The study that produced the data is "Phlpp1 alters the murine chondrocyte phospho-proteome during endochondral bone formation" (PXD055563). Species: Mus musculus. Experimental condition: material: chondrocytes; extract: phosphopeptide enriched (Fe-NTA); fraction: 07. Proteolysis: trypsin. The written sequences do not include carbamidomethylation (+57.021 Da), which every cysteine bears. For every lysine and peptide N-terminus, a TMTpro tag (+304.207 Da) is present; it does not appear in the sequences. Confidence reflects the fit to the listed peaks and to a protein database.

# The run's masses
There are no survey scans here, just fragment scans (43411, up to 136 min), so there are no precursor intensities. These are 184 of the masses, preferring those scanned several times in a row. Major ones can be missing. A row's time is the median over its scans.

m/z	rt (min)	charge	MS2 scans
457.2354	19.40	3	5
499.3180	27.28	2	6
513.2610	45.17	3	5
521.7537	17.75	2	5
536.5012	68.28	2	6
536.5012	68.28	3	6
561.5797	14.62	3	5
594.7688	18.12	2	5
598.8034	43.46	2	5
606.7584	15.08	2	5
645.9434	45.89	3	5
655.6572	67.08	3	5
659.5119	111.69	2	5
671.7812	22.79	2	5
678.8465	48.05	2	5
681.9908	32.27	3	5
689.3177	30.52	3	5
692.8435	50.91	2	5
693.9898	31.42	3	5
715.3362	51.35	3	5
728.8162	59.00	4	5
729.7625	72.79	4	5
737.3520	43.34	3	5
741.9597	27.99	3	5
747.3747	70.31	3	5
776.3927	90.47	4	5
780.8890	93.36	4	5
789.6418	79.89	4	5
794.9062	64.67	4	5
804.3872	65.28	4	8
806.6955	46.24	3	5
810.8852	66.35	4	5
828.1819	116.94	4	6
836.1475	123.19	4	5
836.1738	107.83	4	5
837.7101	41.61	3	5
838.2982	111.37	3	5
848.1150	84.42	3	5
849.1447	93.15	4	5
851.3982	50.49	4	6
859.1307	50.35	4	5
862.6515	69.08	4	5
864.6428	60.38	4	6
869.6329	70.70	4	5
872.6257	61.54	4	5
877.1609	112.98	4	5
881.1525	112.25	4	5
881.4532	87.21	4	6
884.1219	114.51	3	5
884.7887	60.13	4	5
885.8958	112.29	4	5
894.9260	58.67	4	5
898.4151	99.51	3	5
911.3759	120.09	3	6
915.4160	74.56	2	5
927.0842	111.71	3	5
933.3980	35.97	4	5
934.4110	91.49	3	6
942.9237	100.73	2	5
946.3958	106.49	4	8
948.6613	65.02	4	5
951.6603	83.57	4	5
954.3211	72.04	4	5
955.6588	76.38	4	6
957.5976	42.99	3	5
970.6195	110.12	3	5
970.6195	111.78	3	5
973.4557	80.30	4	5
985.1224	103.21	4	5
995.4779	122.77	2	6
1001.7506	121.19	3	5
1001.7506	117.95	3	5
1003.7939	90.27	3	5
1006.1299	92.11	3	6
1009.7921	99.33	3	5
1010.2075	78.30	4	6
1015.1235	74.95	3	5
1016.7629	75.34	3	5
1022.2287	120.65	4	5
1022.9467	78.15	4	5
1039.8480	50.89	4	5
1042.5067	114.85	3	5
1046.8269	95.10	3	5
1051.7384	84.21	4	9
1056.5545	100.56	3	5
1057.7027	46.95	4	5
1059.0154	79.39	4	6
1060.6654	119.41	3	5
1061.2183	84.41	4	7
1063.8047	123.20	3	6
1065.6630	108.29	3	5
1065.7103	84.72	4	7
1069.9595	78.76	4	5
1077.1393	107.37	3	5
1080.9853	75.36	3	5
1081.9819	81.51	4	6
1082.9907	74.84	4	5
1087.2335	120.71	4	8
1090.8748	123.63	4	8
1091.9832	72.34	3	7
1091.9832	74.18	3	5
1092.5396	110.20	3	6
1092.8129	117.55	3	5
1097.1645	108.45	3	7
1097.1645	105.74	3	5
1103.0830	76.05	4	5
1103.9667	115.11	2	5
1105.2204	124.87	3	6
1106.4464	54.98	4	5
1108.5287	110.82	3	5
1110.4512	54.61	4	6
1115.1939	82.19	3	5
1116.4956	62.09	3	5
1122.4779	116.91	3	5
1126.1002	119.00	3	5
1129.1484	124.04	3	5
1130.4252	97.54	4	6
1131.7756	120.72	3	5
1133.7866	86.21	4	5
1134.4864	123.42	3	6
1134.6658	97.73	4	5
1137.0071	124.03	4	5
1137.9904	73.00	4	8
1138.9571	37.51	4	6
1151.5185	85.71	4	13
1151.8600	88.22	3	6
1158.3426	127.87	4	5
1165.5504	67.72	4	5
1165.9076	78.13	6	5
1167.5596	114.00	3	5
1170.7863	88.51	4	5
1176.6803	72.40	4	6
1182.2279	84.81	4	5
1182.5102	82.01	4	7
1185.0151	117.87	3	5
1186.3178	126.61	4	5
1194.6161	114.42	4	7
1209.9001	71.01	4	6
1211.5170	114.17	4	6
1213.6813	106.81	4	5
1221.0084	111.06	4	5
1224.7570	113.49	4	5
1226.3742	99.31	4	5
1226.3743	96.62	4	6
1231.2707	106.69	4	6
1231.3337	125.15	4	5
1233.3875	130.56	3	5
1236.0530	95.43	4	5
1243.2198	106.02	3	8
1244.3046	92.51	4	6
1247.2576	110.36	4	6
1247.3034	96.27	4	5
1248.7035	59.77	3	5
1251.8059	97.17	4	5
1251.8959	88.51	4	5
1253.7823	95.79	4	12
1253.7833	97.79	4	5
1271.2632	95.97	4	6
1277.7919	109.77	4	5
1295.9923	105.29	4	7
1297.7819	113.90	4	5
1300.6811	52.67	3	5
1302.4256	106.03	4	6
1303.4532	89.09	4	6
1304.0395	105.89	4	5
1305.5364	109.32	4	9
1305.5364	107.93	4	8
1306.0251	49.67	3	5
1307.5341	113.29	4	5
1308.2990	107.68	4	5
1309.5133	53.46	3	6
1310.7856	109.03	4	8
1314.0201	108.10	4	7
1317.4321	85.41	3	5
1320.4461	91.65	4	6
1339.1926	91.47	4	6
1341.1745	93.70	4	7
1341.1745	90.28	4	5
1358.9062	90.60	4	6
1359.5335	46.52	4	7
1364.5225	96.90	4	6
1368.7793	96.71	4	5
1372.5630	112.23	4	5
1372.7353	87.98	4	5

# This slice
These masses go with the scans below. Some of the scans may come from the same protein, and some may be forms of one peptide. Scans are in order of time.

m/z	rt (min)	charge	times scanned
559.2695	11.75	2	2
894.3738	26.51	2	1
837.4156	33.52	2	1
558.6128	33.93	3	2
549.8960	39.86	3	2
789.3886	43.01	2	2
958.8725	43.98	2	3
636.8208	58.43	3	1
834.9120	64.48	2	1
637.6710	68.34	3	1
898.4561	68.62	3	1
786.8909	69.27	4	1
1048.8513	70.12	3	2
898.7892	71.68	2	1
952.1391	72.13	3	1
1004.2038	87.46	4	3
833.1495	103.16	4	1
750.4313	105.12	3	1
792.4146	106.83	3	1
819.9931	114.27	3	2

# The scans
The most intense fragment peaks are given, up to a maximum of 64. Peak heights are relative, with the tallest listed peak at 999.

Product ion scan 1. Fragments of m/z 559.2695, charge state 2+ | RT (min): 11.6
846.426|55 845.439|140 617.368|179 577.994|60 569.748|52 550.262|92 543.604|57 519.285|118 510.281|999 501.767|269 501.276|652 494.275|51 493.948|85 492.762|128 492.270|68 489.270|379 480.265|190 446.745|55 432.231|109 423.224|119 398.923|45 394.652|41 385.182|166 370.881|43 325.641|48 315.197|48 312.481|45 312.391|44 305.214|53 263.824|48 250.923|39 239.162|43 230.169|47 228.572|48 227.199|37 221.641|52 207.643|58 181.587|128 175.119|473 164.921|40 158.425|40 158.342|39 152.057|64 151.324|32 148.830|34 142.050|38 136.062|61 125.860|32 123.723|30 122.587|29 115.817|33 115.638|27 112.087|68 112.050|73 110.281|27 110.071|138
Call: none found

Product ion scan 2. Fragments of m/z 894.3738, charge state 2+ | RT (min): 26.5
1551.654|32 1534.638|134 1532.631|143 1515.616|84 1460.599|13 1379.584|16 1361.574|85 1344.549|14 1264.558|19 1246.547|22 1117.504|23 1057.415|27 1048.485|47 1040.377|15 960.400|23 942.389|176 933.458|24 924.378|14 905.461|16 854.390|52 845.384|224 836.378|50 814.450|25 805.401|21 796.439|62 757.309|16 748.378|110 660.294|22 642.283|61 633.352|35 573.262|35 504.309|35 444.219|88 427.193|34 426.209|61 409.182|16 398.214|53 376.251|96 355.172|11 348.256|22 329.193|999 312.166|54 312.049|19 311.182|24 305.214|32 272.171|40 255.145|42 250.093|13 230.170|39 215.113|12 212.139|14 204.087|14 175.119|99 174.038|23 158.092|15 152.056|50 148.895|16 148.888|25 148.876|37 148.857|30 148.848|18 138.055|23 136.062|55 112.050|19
Call: AQEDGQDS(+79.97)EDGPR
Estimated probability: 0.99
Annotated peaks: y1 (175.119), y2 (272.171), y3 (329.193), y4 (444.219), y5 (573.262), b1 (376.251), b2 (504.309), b3 (633.352), b4 (748.378), b5 (805.401), b6 (933.458), b7 (1048.485), y1-NH3 (158.092), y2-NH3 (255.145), y3-H2O (311.182), y3-NH3 (312.166), y4-H2O (426.209), y4-NH3 (427.193), y6-H3PO4 (642.283), y7-H3PO4 (757.309), y9-H3PO4 (942.389), y10-H3PO4 (1057.415), b8-H3PO4 (1117.504), b9-H3PO4 (1246.547), b10-H3PO4 (1361.574), a1 (348.256), a6 (905.461), precursor-H3PO4²⁺ (845.384), intact tag (305.214)

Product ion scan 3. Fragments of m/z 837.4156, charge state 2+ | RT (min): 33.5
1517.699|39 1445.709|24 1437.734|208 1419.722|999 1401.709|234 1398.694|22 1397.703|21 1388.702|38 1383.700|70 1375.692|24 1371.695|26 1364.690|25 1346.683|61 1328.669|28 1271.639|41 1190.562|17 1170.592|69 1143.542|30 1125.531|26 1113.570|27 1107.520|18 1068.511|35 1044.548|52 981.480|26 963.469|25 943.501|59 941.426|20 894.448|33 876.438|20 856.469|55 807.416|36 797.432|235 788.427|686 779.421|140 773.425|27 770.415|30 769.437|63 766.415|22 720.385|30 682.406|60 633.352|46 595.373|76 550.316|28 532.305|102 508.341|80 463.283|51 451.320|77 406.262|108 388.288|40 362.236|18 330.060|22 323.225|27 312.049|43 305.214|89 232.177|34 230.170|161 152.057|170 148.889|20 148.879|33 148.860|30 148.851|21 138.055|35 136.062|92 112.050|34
Call: TGS(+79.97)TSSSSSGK
Estimated probability: 0.80
Other contenders: TGST(+79.97)SSSSSGK - 0.15
Too few site-determining ions to place the modification firmly.
Annotated peaks (top candidate): y1 (451.320), y2 (508.341), y3 (595.373), y4 (682.406), y5 (769.437), y6 (856.469), y7 (943.501), y8 (1044.548), b1 (406.262), b2 (463.283), y9-H3PO4 (1113.570), y10-H3PO4 (1170.592), b3-H3PO4 (532.305), b4-H3PO4 (633.352), b5-H3PO4 (720.385), b6-H3PO4 (807.416), b7-H3PO4 (894.448), b8-H3PO4 (981.480), b9-H3PO4 (1068.511), b10-H3PO4 (1125.531), precursor-H3PO4²⁺ (788.427), intact tag (305.214)

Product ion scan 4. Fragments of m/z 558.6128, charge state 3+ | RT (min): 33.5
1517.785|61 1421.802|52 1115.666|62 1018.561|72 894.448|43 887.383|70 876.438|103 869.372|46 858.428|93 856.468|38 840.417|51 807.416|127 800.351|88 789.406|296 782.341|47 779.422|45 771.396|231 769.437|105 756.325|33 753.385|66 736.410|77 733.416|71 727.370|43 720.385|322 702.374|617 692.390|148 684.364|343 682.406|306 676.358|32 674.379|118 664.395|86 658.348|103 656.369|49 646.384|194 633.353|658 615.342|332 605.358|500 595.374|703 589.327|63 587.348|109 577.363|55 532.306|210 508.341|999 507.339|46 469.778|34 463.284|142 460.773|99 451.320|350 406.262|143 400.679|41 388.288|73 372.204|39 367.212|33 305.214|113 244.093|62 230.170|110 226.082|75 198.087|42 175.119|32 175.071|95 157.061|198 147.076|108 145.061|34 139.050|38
Call: TGS(+79.97)TSSSSSGK
Estimated probability: 0.90
Other contenders: TGST(+79.97)SSSSSGK - 0.05
Too few site-determining ions to place the modification firmly.
Annotated peaks (top candidate): y1 (451.320), y2 (508.341), y3 (595.374), y4 (682.406), y5 (769.437), y6 (856.468), b1 (406.262), b2 (463.284), y3-H2O (577.363), y4-H2O (664.395), b3-H3PO4 (532.306), b4-H3PO4 (633.353), b5-H3PO4 (720.385), b5-H2O (800.351), b6-H3PO4 (807.416), b6-H2O (887.383), b7-H3PO4 (894.448), SG internal (145.061), SS-CO internal (147.076), SS-H2O internal (157.061), SS internal (175.071), intact tag (305.214)

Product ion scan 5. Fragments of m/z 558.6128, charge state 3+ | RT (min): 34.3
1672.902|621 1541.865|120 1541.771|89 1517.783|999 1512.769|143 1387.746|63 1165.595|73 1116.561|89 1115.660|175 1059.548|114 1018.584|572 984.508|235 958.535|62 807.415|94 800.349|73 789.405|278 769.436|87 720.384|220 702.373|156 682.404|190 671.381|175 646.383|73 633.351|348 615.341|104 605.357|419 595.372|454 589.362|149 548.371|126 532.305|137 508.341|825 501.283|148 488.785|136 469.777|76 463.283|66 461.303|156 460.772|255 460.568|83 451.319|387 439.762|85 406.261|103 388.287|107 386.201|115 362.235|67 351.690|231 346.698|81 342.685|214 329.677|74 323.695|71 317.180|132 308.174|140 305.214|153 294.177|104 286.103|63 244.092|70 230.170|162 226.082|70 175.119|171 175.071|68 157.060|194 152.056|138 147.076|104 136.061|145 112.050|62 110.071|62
Same precursor as scan 4. Shared peaks include scan 4's b1, b2, y1, y2, y3, y4 and y5.
Call: TGS(+79.97)TSSSSSGK
Estimated probability: 0.90
Other contenders: TGST(+79.97)SSSSSGK - 0.05
Too few site-determining ions to place the modification firmly.
Annotated peaks (top candidate): y1 (451.319), y2 (508.341), y3 (595.372), y4 (682.404), y5 (769.436), b1 (406.261), b2 (463.283), b3-H3PO4 (532.305), b4-H3PO4 (633.351), b5-H3PO4 (720.384), b5-H2O (800.349), b6-H3PO4 (807.415), intact tag (305.214)

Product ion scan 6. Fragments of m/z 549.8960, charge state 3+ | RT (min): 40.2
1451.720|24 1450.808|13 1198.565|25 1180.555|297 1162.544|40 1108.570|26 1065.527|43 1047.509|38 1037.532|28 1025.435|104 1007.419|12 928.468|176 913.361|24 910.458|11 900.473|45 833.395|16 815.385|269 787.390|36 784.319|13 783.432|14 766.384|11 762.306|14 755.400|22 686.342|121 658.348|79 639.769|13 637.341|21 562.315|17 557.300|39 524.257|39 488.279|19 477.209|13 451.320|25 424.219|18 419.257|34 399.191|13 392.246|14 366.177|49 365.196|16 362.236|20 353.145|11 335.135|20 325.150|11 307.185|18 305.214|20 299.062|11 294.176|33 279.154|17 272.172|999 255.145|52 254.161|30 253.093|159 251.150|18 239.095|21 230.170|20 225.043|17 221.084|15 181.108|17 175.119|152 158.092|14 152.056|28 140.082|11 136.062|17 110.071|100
Call: GGS(+79.97)S(+79.97)EELHDPR
Estimated probability: 0.99
Annotated peaks: y1 (175.119), y2 (272.172), y4 (524.257), y5 (637.341), y6 (766.384), b1 (362.236), b2 (419.257), y1-NH3 (158.092), y2-H2O (254.161), y2-NH3 (255.145), b3-H3PO4 (488.279), b5-H3PO4 (784.319), b6-H3PO4 (913.361), b9-H3PO4²⁺ (639.769), LH internal (251.150), HD internal (253.093), LHD internal (366.177), imm. H (110.071), intact tag (305.214)

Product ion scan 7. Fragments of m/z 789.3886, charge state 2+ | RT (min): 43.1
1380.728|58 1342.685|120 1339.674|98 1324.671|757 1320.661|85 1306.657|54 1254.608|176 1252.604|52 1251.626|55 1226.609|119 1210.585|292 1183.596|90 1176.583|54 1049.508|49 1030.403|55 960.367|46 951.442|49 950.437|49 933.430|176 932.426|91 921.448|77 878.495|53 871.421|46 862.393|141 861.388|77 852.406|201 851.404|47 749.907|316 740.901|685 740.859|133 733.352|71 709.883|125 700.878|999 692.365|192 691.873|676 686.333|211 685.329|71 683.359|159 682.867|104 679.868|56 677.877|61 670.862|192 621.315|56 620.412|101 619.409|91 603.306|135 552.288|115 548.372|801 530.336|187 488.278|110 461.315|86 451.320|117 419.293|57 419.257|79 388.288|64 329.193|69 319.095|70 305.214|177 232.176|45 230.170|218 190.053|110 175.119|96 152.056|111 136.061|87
Call: NS(+79.97)DEEAPK
Estimated probability: 0.99
Annotated peaks: y1 (451.320), y2 (548.372), y3 (619.409), b1 (419.257), b6 (1030.403), b2-H3PO4 (488.278), b3-H3PO4 (603.306), b5-H3PO4 (861.388), b6-H3PO4 (932.426), intact tag (305.214)

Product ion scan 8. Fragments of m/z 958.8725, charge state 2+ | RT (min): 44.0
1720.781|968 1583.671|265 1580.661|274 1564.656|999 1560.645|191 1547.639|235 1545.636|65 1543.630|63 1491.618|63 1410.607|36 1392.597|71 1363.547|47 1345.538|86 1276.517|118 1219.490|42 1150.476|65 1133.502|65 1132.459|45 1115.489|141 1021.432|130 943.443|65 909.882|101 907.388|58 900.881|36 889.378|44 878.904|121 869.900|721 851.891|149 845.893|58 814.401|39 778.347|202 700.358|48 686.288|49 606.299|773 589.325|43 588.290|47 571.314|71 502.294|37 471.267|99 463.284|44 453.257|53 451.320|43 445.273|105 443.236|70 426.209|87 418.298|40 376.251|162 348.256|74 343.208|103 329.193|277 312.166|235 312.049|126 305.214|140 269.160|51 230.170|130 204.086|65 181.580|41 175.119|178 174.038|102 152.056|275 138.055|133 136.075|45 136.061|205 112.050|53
Call: AS(+79.97)GS(+79.97)ENEGDYNPGR
Estimated probability: 0.99
Annotated peaks: y1 (175.119), y3 (329.193), y4 (443.236), y5 (606.299), y7 (778.347), y8 (907.388), y9 (1021.432), y10 (1150.476), b1 (376.251), y3-NH3 (312.166), y4-NH3 (426.209), y8-H2O (889.378), y10-H2O (1132.459), y11-H3PO4 (1219.490), y12-H3PO4 (1276.517), b2-H3PO4 (445.273), b3-H3PO4 (502.294), a1 (348.256), precursor-H3PO4²⁺ (909.882), imm. Y (136.075), intact tag (305.214)

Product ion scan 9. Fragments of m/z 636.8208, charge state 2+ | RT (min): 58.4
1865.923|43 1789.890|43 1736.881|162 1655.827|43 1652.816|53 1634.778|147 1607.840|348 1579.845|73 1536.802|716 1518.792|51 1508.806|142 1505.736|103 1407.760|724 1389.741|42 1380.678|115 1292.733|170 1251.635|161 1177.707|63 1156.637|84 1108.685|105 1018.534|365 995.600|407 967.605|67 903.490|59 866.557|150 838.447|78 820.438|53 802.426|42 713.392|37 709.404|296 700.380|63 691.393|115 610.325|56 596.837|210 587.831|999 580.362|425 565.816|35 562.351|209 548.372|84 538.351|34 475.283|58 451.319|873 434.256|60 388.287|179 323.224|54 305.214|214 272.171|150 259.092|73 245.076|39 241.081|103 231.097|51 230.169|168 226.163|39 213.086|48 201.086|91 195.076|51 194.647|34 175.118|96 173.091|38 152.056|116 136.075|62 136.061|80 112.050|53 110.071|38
Call: TS(+79.97)PIMSPR
Estimated probability: 0.60
Other contenders: T(+79.97)SPIMSPR - 0.25
Too few site-determining ions to place the modification firmly.
Annotated peaks (top candidate): y1 (175.118), y2 (272.171), y6 (700.380), b2-H3PO4 (475.283), b6-H3PO4 (903.490), precursor-H3PO4²⁺ (587.831), intact tag (305.214)

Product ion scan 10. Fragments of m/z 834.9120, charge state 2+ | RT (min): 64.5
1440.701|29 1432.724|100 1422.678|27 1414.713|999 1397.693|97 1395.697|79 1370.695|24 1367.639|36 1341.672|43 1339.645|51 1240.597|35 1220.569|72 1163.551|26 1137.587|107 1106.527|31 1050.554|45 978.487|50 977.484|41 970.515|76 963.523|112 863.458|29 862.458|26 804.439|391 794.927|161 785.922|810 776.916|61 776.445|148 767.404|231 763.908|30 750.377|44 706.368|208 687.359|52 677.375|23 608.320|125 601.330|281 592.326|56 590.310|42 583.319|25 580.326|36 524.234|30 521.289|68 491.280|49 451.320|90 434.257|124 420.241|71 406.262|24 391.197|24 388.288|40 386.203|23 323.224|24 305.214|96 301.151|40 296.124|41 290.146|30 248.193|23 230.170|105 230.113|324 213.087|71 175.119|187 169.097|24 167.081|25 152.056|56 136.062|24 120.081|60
Call: ESSPVPS(+79.97)PTLDR
Estimated probability: 0.99
Annotated peaks: y1 (175.119), y2 (290.146), y5 (601.330), b1 (434.257), b2 (521.289), b3 (608.320), b5 (804.439), y3-NH3 (386.203), y5-H2O (583.319), y7-H3PO4 (767.404), y9-H3PO4 (963.523), y10-H3PO4 (1050.554), y11-H3PO4 (1137.587), b3-H2O (590.310), b4-H2O (687.359), b7-H3PO4 (970.515), a1 (406.262), a3 (580.326), a5 (776.445), precursor-H3PO4²⁺ (785.922), intact tag (305.214)

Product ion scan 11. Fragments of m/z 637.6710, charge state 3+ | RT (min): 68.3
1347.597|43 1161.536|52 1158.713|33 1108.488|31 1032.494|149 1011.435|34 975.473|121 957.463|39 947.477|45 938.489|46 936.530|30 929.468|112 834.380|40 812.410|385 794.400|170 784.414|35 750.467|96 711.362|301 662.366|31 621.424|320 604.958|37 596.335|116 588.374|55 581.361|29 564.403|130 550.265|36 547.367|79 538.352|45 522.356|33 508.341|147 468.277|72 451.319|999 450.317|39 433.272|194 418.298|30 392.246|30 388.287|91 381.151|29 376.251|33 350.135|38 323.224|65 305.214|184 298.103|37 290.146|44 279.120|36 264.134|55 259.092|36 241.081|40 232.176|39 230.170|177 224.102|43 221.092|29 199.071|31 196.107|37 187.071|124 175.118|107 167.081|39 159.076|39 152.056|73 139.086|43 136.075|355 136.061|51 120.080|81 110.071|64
Call: QYDTYGEEGLK
Estimated probability: 0.99
Annotated peaks: y1 (451.319), y2 (564.403), y3 (621.424), y4 (750.467), y6 (936.530), b1 (433.272), b2 (596.335), b3 (711.362), b4 (812.410), b5 (975.473), b6 (1032.494), b7 (1161.536), b9 (1347.597), b4-H2O (794.400), b5-H2O (957.463), a4 (784.414), a5 (947.477), GE-CO internal (159.076), GE internal (187.071), YG internal (221.092), EE-H2O internal (241.081), EE internal (259.092), YGE internal (350.135), imm. Y (136.075), intact tag (305.214)

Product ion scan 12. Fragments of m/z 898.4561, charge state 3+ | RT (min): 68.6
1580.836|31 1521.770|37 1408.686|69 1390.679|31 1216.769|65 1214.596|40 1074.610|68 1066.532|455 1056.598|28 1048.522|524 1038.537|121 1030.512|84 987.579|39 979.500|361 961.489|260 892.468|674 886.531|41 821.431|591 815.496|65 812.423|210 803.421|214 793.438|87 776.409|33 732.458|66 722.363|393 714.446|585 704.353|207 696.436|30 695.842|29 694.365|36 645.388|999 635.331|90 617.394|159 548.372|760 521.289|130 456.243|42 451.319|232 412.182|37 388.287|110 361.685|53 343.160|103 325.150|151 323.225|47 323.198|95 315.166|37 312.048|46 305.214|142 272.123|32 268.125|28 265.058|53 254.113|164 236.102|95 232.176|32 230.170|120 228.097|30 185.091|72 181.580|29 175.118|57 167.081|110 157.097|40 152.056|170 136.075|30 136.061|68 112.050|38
Call: TDNSVASSPSSAISTATPS(+79.97)PK
Estimated probability: 0.99
Annotated peaks: y1 (451.319), y2 (548.372), y4 (812.423), b2 (521.289), b3 (635.331), b4 (722.363), b5 (821.431), b6 (892.468), b7 (979.500), b8 (1066.532), b12 (1408.686), b13 (1521.770), y3-H3PO4 (617.394), y4-H3PO4 (714.446), y5-H3PO4 (815.496), y6-H3PO4 (886.531), y7-H3PO4 (987.579), y8-H3PO4 (1074.610), b4-H2O (704.353), b5-H2O (803.421), b7-H2O (961.489), b8-H2O (1048.522), b12-H2O (1390.679), a4 (694.365), a5 (793.438), a8 (1038.537), SP-CO internal (157.097), SP-H2O internal (167.081), SP internal (185.091), SSP-H2O internal (254.113), PS(+79.97) internal (265.058), SSP internal (272.123), ASSP internal (343.160), PSSAI internal (456.243), intact tag (305.214)

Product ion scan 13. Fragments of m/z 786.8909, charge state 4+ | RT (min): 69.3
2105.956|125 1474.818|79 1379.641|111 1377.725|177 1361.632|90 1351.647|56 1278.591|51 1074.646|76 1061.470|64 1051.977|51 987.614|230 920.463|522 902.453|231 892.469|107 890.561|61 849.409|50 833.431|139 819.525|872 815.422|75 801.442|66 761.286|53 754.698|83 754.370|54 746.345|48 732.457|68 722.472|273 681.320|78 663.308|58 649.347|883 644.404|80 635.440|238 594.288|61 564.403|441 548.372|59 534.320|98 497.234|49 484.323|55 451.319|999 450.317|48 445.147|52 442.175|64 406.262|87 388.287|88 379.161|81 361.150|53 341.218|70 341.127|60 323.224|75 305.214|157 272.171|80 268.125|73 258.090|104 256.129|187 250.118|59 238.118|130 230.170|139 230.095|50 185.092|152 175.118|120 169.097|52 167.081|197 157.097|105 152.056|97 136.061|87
Call: TQDPSSPCTTPS(+79.97)PTTQSPAPSAIK
Estimated probability: 0.60
Other contenders: TQDPSSPCTT(+79.97)PSPTTQSPAPSAIK - 0.20; TQDPSSPCTTPSPT(+79.97)TQSPAPSAIK - 0.05; TQDPSSPCTTPSPTT(+79.97)QSPAPSAIK - 0.05
Too few site-determining ions to place the modification firmly.
Annotated peaks (top candidate): y1 (451.319), y2 (564.403), y3 (635.440), y4 (722.472), y5 (819.525), y6 (890.561), y7 (987.614), y8 (1074.646), b1 (406.262), b2 (534.320), b3 (649.347), b5 (833.431), b6 (920.463), b9 (1278.591), b10 (1379.641), b5-H2O (815.422), b6-H2O (902.453), b10-H2O (1361.632), a6 (892.469), a10 (1351.647), PS-CO internal (157.097), PS-H2O internal (167.081), PA internal (169.097), PS internal (185.092), PC-CO internal (230.095), SPA-H2O internal (238.118), SPA internal (256.129), PC internal (258.090), intact tag (305.214)

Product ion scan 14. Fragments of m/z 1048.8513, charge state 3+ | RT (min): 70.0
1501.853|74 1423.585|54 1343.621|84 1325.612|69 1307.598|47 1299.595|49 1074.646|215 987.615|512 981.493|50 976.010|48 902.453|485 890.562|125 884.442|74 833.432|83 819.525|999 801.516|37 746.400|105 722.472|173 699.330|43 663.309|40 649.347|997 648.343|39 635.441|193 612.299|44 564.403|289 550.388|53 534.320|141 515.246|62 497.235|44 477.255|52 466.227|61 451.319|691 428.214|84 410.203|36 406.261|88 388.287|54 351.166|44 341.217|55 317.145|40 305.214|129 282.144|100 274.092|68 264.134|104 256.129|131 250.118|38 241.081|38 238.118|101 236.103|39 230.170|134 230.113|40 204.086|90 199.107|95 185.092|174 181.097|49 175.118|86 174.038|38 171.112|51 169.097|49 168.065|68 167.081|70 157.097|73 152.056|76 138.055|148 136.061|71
Call: TQDPSS(+79.97)PCTTPSPTTQSPAPSAIK
Estimated probability: 0.85
Other contenders: TQDPSSPCTT(+79.97)PSPTTQSPAPSAIK - 0.05; TQDPSSPCTTPS(+79.97)PTTQSPAPSAIK - 0.05
Too few site-determining ions to place the modification firmly.
Annotated peaks (top candidate): y1 (451.319), y2 (564.403), y3 (635.441), y4 (722.472), y5 (819.525), y6 (890.562), y7 (987.615), y8 (1074.646), y12 (1501.853), b1 (406.261), b2 (534.320), b3 (649.347), b4 (746.400), b5 (833.432), y5-H2O (801.516), b6-H3PO4 (902.453), PS-CO internal (157.097), PS-H2O internal (167.081), PA internal (169.097), TP-CO internal (171.112), TP-H2O internal (181.097), PS internal (185.092), TP internal (199.107), TQ internal (230.113), SPA-H2O internal (238.118), SPA internal (256.129), PSP-H2O internal (264.134), PSP internal (282.144), TQS internal (317.145), PTTQ internal (428.214), PTTQS internal (515.246), PSPTTQ internal (612.299), intact tag (305.214)

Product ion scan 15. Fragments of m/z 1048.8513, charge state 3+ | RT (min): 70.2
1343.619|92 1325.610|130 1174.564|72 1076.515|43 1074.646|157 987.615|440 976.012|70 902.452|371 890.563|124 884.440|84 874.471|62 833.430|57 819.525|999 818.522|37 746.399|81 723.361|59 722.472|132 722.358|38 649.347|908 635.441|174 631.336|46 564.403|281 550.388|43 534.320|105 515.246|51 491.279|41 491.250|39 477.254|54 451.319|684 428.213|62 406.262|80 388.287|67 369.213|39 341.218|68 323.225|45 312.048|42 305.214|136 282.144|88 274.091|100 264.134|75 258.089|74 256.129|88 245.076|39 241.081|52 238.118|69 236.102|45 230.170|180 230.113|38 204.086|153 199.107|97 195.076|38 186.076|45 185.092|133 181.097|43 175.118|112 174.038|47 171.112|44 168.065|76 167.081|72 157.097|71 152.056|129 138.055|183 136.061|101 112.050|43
The same precursor as scan 14 and at about the same time. The peaks in common include scan 14's y1, y2, y3, y4, y5, y6, y7 and y8.
Call: TQDPSS(+79.97)PCTTPSPTTQSPAPSAIK
Estimated probability: 0.85
Other contenders: TQDPSSPCTT(+79.97)PSPTTQSPAPSAIK - 0.05; TQDPSSPCTTPS(+79.97)PTTQSPAPSAIK - 0.05
Too few site-determining ions to place the modification firmly.
Annotated peaks (top candidate): y1 (451.319), y2 (564.403), y3 (635.441), y4 (722.472), y5 (819.525), y6 (890.563), y7 (987.615), y8 (1074.646), b1 (406.262), b2 (534.320), b3 (649.347), b4 (746.399), b5 (833.430), b3-H2O (631.336), b6-H3PO4 (902.452), PS-CO internal (157.097), PS-H2O internal (167.081), TP-CO internal (171.112), TP-H2O internal (181.097), PS internal (185.092), TP internal (199.107), TQ internal (230.113), SPA-H2O internal (238.118), SPA internal (256.129), PC internal (258.089), PSP-H2O internal (264.134), PSP internal (282.144), PSAI internal (369.213), PTTQ internal (428.213), PTTQS internal (515.246), intact tag (305.214)

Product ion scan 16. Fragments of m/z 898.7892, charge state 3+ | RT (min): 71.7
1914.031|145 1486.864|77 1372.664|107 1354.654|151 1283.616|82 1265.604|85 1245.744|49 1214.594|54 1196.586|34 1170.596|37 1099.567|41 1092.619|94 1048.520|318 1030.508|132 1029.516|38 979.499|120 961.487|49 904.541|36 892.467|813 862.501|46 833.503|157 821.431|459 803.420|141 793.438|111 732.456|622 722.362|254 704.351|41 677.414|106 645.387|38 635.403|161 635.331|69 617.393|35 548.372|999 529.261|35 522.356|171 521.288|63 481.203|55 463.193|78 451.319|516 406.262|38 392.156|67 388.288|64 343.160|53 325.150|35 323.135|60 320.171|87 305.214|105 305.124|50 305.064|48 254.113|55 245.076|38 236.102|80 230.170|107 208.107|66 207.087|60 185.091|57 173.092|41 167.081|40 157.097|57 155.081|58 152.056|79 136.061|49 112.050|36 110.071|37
Call: TDNSVASS(+79.97)PSSAISTATPSPK isolated at M+1
Estimated probability: 0.80
Other contenders: TDNSVASSPSS(+79.97)AISTATPSPK isolated at M+1 - 0.10; TDNSVASSPS(+79.97)SAISTATPSPK isolated at M+1 - 0.10
Too few site-determining ions to place the modification firmly.
Annotated peaks (top candidate): y1 (451.319), y2 (548.372), y3 (635.403), y4 (732.456), y5 (833.503), y6 (904.541), y8 (1092.619), b1 (406.262), b2 (521.288), b3 (635.331), b4 (722.362), b5 (821.431), b6 (892.467), b7 (979.499), y3-H2O (617.393), b4-H2O (704.351), b5-H2O (803.420), b7-H2O (961.487), b8-H3PO4 (1048.520), a5 (793.438), TA-H2O internal (155.081), PS-CO internal (157.097), PS-H2O internal (167.081), TA internal (173.092), PS internal (185.091), PSSA internal (343.160), intact tag (305.214)

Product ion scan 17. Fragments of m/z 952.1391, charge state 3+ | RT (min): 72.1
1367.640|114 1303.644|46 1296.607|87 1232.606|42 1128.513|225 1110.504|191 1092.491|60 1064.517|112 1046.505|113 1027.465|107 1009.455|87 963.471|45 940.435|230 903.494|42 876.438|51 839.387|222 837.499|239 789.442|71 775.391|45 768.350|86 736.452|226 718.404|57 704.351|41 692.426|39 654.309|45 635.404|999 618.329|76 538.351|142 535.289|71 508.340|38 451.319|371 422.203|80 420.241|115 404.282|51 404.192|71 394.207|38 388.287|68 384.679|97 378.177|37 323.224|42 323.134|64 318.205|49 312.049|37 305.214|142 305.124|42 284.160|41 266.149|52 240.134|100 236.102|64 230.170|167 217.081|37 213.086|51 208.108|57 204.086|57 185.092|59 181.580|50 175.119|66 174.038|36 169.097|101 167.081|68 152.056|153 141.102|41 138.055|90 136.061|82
Call: DSM(+15.99)NATSTPAASS(+79.97)PSVLTTPSK
Estimated probability: 0.65
Other contenders: DSM(+15.99)NATSTPAASSPS(+79.97)VLTTPSK - 0.20; DSM(+15.99)NATSTPAAS(+79.97)SPSVLTTPSK - 0.10
Too few site-determining ions to place the modification firmly.
Annotated peaks (top candidate): y1 (451.319), y2 (538.351), y3 (635.404), y3²⁺ (318.205), y4 (736.452), y5 (837.499), b1 (420.241), b3 (654.309), b4 (768.350), b5 (839.387), b6 (940.435), b7 (1027.465), b8 (1128.513), b10 (1296.607), b11 (1367.640), b4-CH4SO (704.351), b5-CH4SO (775.391), b6-CH4SO (876.438), b7-CH4SO (963.471), b7-H2O (1009.455), b8-CH4SO (1064.517), b8-H2O (1110.504), b10-CH4SO (1232.606), b11-CH4SO (1303.644), PA-CO internal (141.102), PS-H2O internal (167.081), PA internal (169.097), PS internal (185.092), PAA internal (240.134), PSV-H2O internal (266.149), PSV internal (284.160), intact tag (305.214)

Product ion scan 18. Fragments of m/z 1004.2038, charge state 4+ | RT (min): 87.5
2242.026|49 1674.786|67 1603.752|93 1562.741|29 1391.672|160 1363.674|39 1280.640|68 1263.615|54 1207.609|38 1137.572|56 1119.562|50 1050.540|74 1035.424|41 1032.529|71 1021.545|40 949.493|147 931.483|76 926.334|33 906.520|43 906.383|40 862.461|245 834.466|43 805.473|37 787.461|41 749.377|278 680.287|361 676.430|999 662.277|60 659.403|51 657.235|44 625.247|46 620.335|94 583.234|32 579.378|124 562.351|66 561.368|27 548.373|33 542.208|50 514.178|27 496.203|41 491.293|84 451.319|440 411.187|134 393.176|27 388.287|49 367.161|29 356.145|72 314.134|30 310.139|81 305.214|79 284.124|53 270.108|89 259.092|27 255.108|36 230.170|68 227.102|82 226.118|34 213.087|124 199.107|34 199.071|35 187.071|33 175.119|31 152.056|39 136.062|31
Call: WEELSTSGS(+79.97)QPDAPPDTPGDPEEGEDTEPQK
Estimated probability: 0.90
Other contenders: WEELSTS(+79.97)GSQPDAPPDTPGDPEEGEDTEPQK - 0.05
Too few site-determining ions to place the modification firmly.
Annotated peaks (top candidate): y1 (451.319), y2 (579.378), y3 (676.430), y4 (805.473), y5 (906.520), y6 (1021.545), y8 (1207.609), y11 (1562.741), y18 (2242.026), b1 (491.293), b2 (620.335), b3 (749.377), b4 (862.461), b5 (949.493), b6 (1050.540), b7 (1137.572), y2-H2O (561.368), y2-NH3 (562.351), y3-NH3 (659.403), y4-H2O (787.461), b5-H2O (931.483), b6-H2O (1032.529), b7-H2O (1119.562), b9-H3PO4 (1263.615), b10-H3PO4 (1391.672), b12-H3PO4 (1603.752), b13-H3PO4 (1674.786), a4 (834.466), DA internal (187.071), TP internal (199.107), PD internal (213.087), QP internal (226.118), PE internal (227.102), EE internal (259.092), PGD internal (270.108), PDA internal (284.124), PPD internal (310.139), PDT internal (314.134), PEE internal (356.145), PGDP internal (367.161), PPDT internal (411.187), PGDPE internal (496.203), PEEGE internal (542.208), PDTPGD internal (583.234), PGDPEE internal (625.247), PEEGED internal (657.235), intact tag (305.214)

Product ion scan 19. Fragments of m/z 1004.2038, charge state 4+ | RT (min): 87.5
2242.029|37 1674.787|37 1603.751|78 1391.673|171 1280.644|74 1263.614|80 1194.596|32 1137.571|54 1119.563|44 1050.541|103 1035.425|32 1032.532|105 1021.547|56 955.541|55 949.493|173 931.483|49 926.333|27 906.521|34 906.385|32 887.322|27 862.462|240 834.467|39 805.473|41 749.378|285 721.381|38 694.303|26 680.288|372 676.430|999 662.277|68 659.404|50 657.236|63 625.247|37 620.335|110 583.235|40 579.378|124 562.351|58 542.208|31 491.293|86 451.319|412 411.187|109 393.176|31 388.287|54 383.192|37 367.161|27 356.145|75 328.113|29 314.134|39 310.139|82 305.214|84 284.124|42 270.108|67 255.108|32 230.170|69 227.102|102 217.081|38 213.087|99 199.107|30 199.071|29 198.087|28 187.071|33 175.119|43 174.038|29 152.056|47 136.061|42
The same precursor as scan 18 and at about the same time. The peaks in common include that scan's b7, y1, y2, y3, y4, y5, y6 and y18.
Call: WEELSTSGS(+79.97)QPDAPPDTPGDPEEGEDTEPQK
Estimated probability: 0.95
Annotated peaks: y1 (451.319), y2 (579.378), y3 (676.430), y4 (805.473), y5 (906.521), y6 (1021.547), y18 (2242.029), b1 (491.293), b2 (620.335), b3 (749.378), b4 (862.462), b5 (949.493), b6 (1050.541), b7 (1137.571), b8 (1194.596), y2-NH3 (562.351), y3-NH3 (659.404), b5-H2O (931.483), b6-H2O (1032.532), b7-H2O (1119.563), b9-H3PO4 (1263.614), b10-H3PO4 (1391.673), b12-H3PO4 (1603.751), b13-H3PO4 (1674.787), a3 (721.381), a4 (834.467), DA internal (187.071), DT-H2O internal (199.071), TP internal (199.107), PD internal (213.087), DT internal (217.081), PE internal (227.102), PGD internal (270.108), PDA internal (284.124), PPD internal (310.139), PDT internal (314.134), PEE internal (356.145), PGDP internal (367.161), PPDT internal (411.187), PEEGE internal (542.208), PDTPGD internal (583.235), PGDPEE internal (625.247), PEEGED internal (657.236), intact tag (305.214)

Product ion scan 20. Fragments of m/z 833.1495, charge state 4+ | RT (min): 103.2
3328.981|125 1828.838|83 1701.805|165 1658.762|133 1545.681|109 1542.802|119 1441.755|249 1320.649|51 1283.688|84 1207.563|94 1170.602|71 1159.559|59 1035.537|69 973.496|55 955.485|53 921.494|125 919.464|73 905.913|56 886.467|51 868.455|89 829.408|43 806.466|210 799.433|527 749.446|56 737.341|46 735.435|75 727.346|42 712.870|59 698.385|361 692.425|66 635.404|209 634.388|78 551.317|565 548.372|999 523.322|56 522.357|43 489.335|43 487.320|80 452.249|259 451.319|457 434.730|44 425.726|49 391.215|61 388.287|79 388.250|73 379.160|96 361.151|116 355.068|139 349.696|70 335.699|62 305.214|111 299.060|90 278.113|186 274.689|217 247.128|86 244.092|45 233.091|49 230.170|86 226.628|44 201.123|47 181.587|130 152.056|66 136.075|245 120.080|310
Call: M(+15.99)AAAGPGAALSPGRCDS(+79.97)DPASPGAQ(+0.98)SPK
Estimated probability: 0.35
Other contenders: M(+15.99)AAAGPGAALS(+79.97)PGRCDSDPASPGAQSPK isolated at M+1 - 0.10; anything else - 0.55
Annotated peaks (top candidate): y1 (451.319), y2 (548.372), y2²⁺ (274.689), y3 (635.404), b1 (452.249), intact tag (305.214)

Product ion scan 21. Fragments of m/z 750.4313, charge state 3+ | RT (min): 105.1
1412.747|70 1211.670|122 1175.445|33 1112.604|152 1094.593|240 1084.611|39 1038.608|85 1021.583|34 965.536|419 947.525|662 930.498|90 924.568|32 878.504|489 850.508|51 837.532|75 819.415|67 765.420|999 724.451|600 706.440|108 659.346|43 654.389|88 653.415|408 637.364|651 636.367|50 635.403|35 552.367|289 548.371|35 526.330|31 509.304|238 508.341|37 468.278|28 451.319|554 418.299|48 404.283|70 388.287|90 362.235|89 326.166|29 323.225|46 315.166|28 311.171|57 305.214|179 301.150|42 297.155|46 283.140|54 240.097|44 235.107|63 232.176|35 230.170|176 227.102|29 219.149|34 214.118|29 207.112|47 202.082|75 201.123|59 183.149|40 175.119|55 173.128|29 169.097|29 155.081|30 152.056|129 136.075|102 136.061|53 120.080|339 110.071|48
Call: GFQQISFVNSIATTK
Estimated probability: 0.99
Annotated peaks: y1 (451.319), y2 (552.367), y3 (653.415), y4 (724.451), y5 (837.532), y6 (924.568), y7 (1038.608), b1 (362.235), b2 (509.304), b3 (637.364), b4 (765.420), b5 (878.504), b6 (965.536), b7 (1112.604), b8 (1211.670), b10 (1412.747), y3-H2O (635.403), y4-H2O (706.440), y7-NH3 (1021.583), b6-H2O (947.525), b7-H2O (1094.593), a5 (850.508), a7 (1084.611), IS-CO internal (173.128), IS internal (201.123), NS internal (202.082), SF-CO internal (207.112), VN internal (214.118), SF internal (235.107), VNS-H2O internal (283.140), NSI-H2O internal (297.155), VNS internal (301.150), NSI internal (315.166), imm. F (120.080), intact tag (305.214)

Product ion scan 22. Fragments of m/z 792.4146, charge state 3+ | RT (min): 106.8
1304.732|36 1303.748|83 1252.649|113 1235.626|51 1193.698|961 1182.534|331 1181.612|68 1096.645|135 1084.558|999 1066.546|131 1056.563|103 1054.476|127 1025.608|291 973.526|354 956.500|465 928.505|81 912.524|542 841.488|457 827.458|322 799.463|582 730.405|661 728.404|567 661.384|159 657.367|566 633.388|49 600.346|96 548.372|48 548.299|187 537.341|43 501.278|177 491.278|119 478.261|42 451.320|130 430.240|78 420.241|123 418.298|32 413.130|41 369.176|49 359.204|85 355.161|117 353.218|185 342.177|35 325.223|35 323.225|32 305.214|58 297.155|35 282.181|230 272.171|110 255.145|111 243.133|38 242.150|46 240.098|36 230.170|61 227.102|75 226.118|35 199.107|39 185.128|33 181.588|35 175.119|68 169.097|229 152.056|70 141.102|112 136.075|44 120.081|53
Call: DAGLS(+79.97)PEQPALALAGVAASPR
Estimated probability: 0.99
Annotated peaks: y1 (175.119), y2 (272.171), y3 (359.204), y4 (430.240), y5 (501.278), y6 (600.346), y7 (657.367), y8 (728.404), y9 (841.488), y10 (912.524), y11 (1025.608), y12 (1096.645), y13 (1193.698), b1 (420.241), b2 (491.278), b3 (548.299), b4 (661.384), b7 (1054.476), b8 (1182.534), y2-NH3 (255.145), y3-NH3 (342.177), y14-H2O (1303.748), y14-NH3 (1304.732), b5-H3PO4 (730.405), b6-H3PO4 (827.458), b7-H3PO4 (956.500), b8-H3PO4 (1084.558), b9-H3PO4 (1181.612), b10-H3PO4 (1252.649), a4 (633.388), PA-CO internal (141.102), PA internal (169.097), AL internal (185.128), PE-CO internal (199.107), QP internal (226.118), PE internal (227.102), AGL internal (242.150), PAL internal (282.181), QPA internal (297.155), PALA internal (353.218), PEQ internal (355.161), PALALA internal (537.341), intact tag (305.214)

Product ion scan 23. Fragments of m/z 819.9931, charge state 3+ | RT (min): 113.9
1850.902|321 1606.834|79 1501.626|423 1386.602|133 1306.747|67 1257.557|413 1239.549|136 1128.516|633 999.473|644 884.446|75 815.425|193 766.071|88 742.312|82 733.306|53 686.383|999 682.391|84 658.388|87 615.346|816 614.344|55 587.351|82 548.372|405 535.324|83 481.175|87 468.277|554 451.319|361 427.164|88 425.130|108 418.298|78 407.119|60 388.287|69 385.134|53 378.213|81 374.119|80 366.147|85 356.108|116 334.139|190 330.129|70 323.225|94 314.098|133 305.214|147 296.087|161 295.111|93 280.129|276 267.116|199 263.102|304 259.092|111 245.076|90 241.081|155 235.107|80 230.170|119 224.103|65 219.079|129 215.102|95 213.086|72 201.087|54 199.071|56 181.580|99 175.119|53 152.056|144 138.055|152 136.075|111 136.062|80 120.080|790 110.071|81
Call: YFAES(+79.97)DEEEDVDFAM(+15.99)FN
Estimated probability: 0.99
Annotated peaks: y2 (280.129), y3 (427.164), b1 (468.277), b2 (615.346), b3 (686.383), b4 (815.425), y2-NH3 (263.102), y4-NH3 (481.175), b5-H3PO4 (884.446), b6-H3PO4 (999.473), b7-H3PO4 (1128.516), b8-H3PO4 (1257.557), b9-H3PO4 (1386.602), b10-H3PO4 (1501.626), a2 (587.351), a3 (658.388), AE internal (201.087), DV internal (215.102), AM(+15.99) internal (219.079), EE-H2O internal (241.081), DE internal (245.076), EE internal (259.092), M(+15.99)F-CO internal (267.116), M(+15.99)F internal (295.111), DVD internal (330.129), DFA internal (334.139), DEE-H2O internal (356.108), FAM(+15.99) internal (366.147), DEE internal (374.119), imm. F (120.080), imm. Y (136.075), intact tag (305.214)

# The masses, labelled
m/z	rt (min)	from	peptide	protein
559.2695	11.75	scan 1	not assigned	-
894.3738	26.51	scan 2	AQEDGQDS(+79.97)EDGPR	Hdgfl2
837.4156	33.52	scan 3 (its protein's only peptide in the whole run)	TGS(+79.97)TSSSSSGK (site uncertain)	Eml1 (rests on one peptide)
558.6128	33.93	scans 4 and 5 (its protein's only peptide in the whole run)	TGS(+79.97)TSSSSSGK (site uncertain)	Eml1 (rests on one peptide)
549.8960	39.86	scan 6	GGS(+79.97)S(+79.97)EELHDPR	a variant or close relative of Hdgfl2
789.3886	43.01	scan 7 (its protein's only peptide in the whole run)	NS(+79.97)DEEAPK	Ing4 (rests on one peptide)
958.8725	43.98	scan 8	AS(+79.97)GS(+79.97)ENEGDYNPGR	Top2b
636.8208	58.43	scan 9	TS(+79.97)PIMSPR (site uncertain)	Nfatc2
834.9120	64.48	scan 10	ESSPVPS(+79.97)PTLDR	Sptbn1
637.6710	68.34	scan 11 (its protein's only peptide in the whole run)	QYDTYGEEGLK	Dnajb11 (rests on one peptide)
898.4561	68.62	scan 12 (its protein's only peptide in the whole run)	TDNSVASSPSSAISTATPS(+79.97)PK	Kdm6a (rests on one peptide)
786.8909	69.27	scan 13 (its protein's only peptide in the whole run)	TQDPSSPCTTPS(+79.97)PTTQSPAPSAIK (site uncertain)	Chaf1b (rests on one peptide)
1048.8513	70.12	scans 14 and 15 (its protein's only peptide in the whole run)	TQDPSS(+79.97)PCTTPSPTTQSPAPSAIK (site uncertain)	Chaf1b (rests on one peptide)
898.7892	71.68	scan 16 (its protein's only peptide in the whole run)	TDNSVASS(+79.97)PSSAISTATPSPK isolated at M+1 (site uncertain)	Kdm6a (rests on one peptide)
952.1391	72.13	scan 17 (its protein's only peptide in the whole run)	DSM(+15.99)NATSTPAASS(+79.97)PSVLTTPSK (site uncertain)	Hira (rests on one peptide)
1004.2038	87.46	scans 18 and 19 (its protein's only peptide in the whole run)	WEELSTSGS(+79.97)QPDAPPDTPGDPEEGEDTEPQK	Pnkp (rests on one peptide)
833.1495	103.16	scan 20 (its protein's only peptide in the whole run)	M(+15.99)AAAGPGAALSPGRCDS(+79.97)DPASPGAQ(+0.98)SPK (only a guess)	Phf10, if the peptide is right (rests on one peptide)
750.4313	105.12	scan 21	GFQQISFVNSIATTK	Top2b
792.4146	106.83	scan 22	DAGLS(+79.97)PEQPALALAGVAASPR	Nfatc2
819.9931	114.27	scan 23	YFAES(+79.97)DEEEDVDFAM(+15.99)FN	Top2b

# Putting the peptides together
- Scans 2 and 6: 2 peptides of Hepatoma-derived growth factor-related protein 2 (Hdgfl2, Q3UMU9) or of its close relatives.
- Scans 8, 21 and 23: 3 peptides of DNA topoisomerase 2-beta (Top2b, Q64511). These scans cover residues 316-330, 1536-1549 and 1596-1612 of its 1612 residues.
- Scans 9 and 22: 2 peptides of Nuclear factor of activated T-cells, cytoplasmic 2 (Nfatc2, Q60591). These scans cover residues 132-152 and 218-225 of its 927 residues.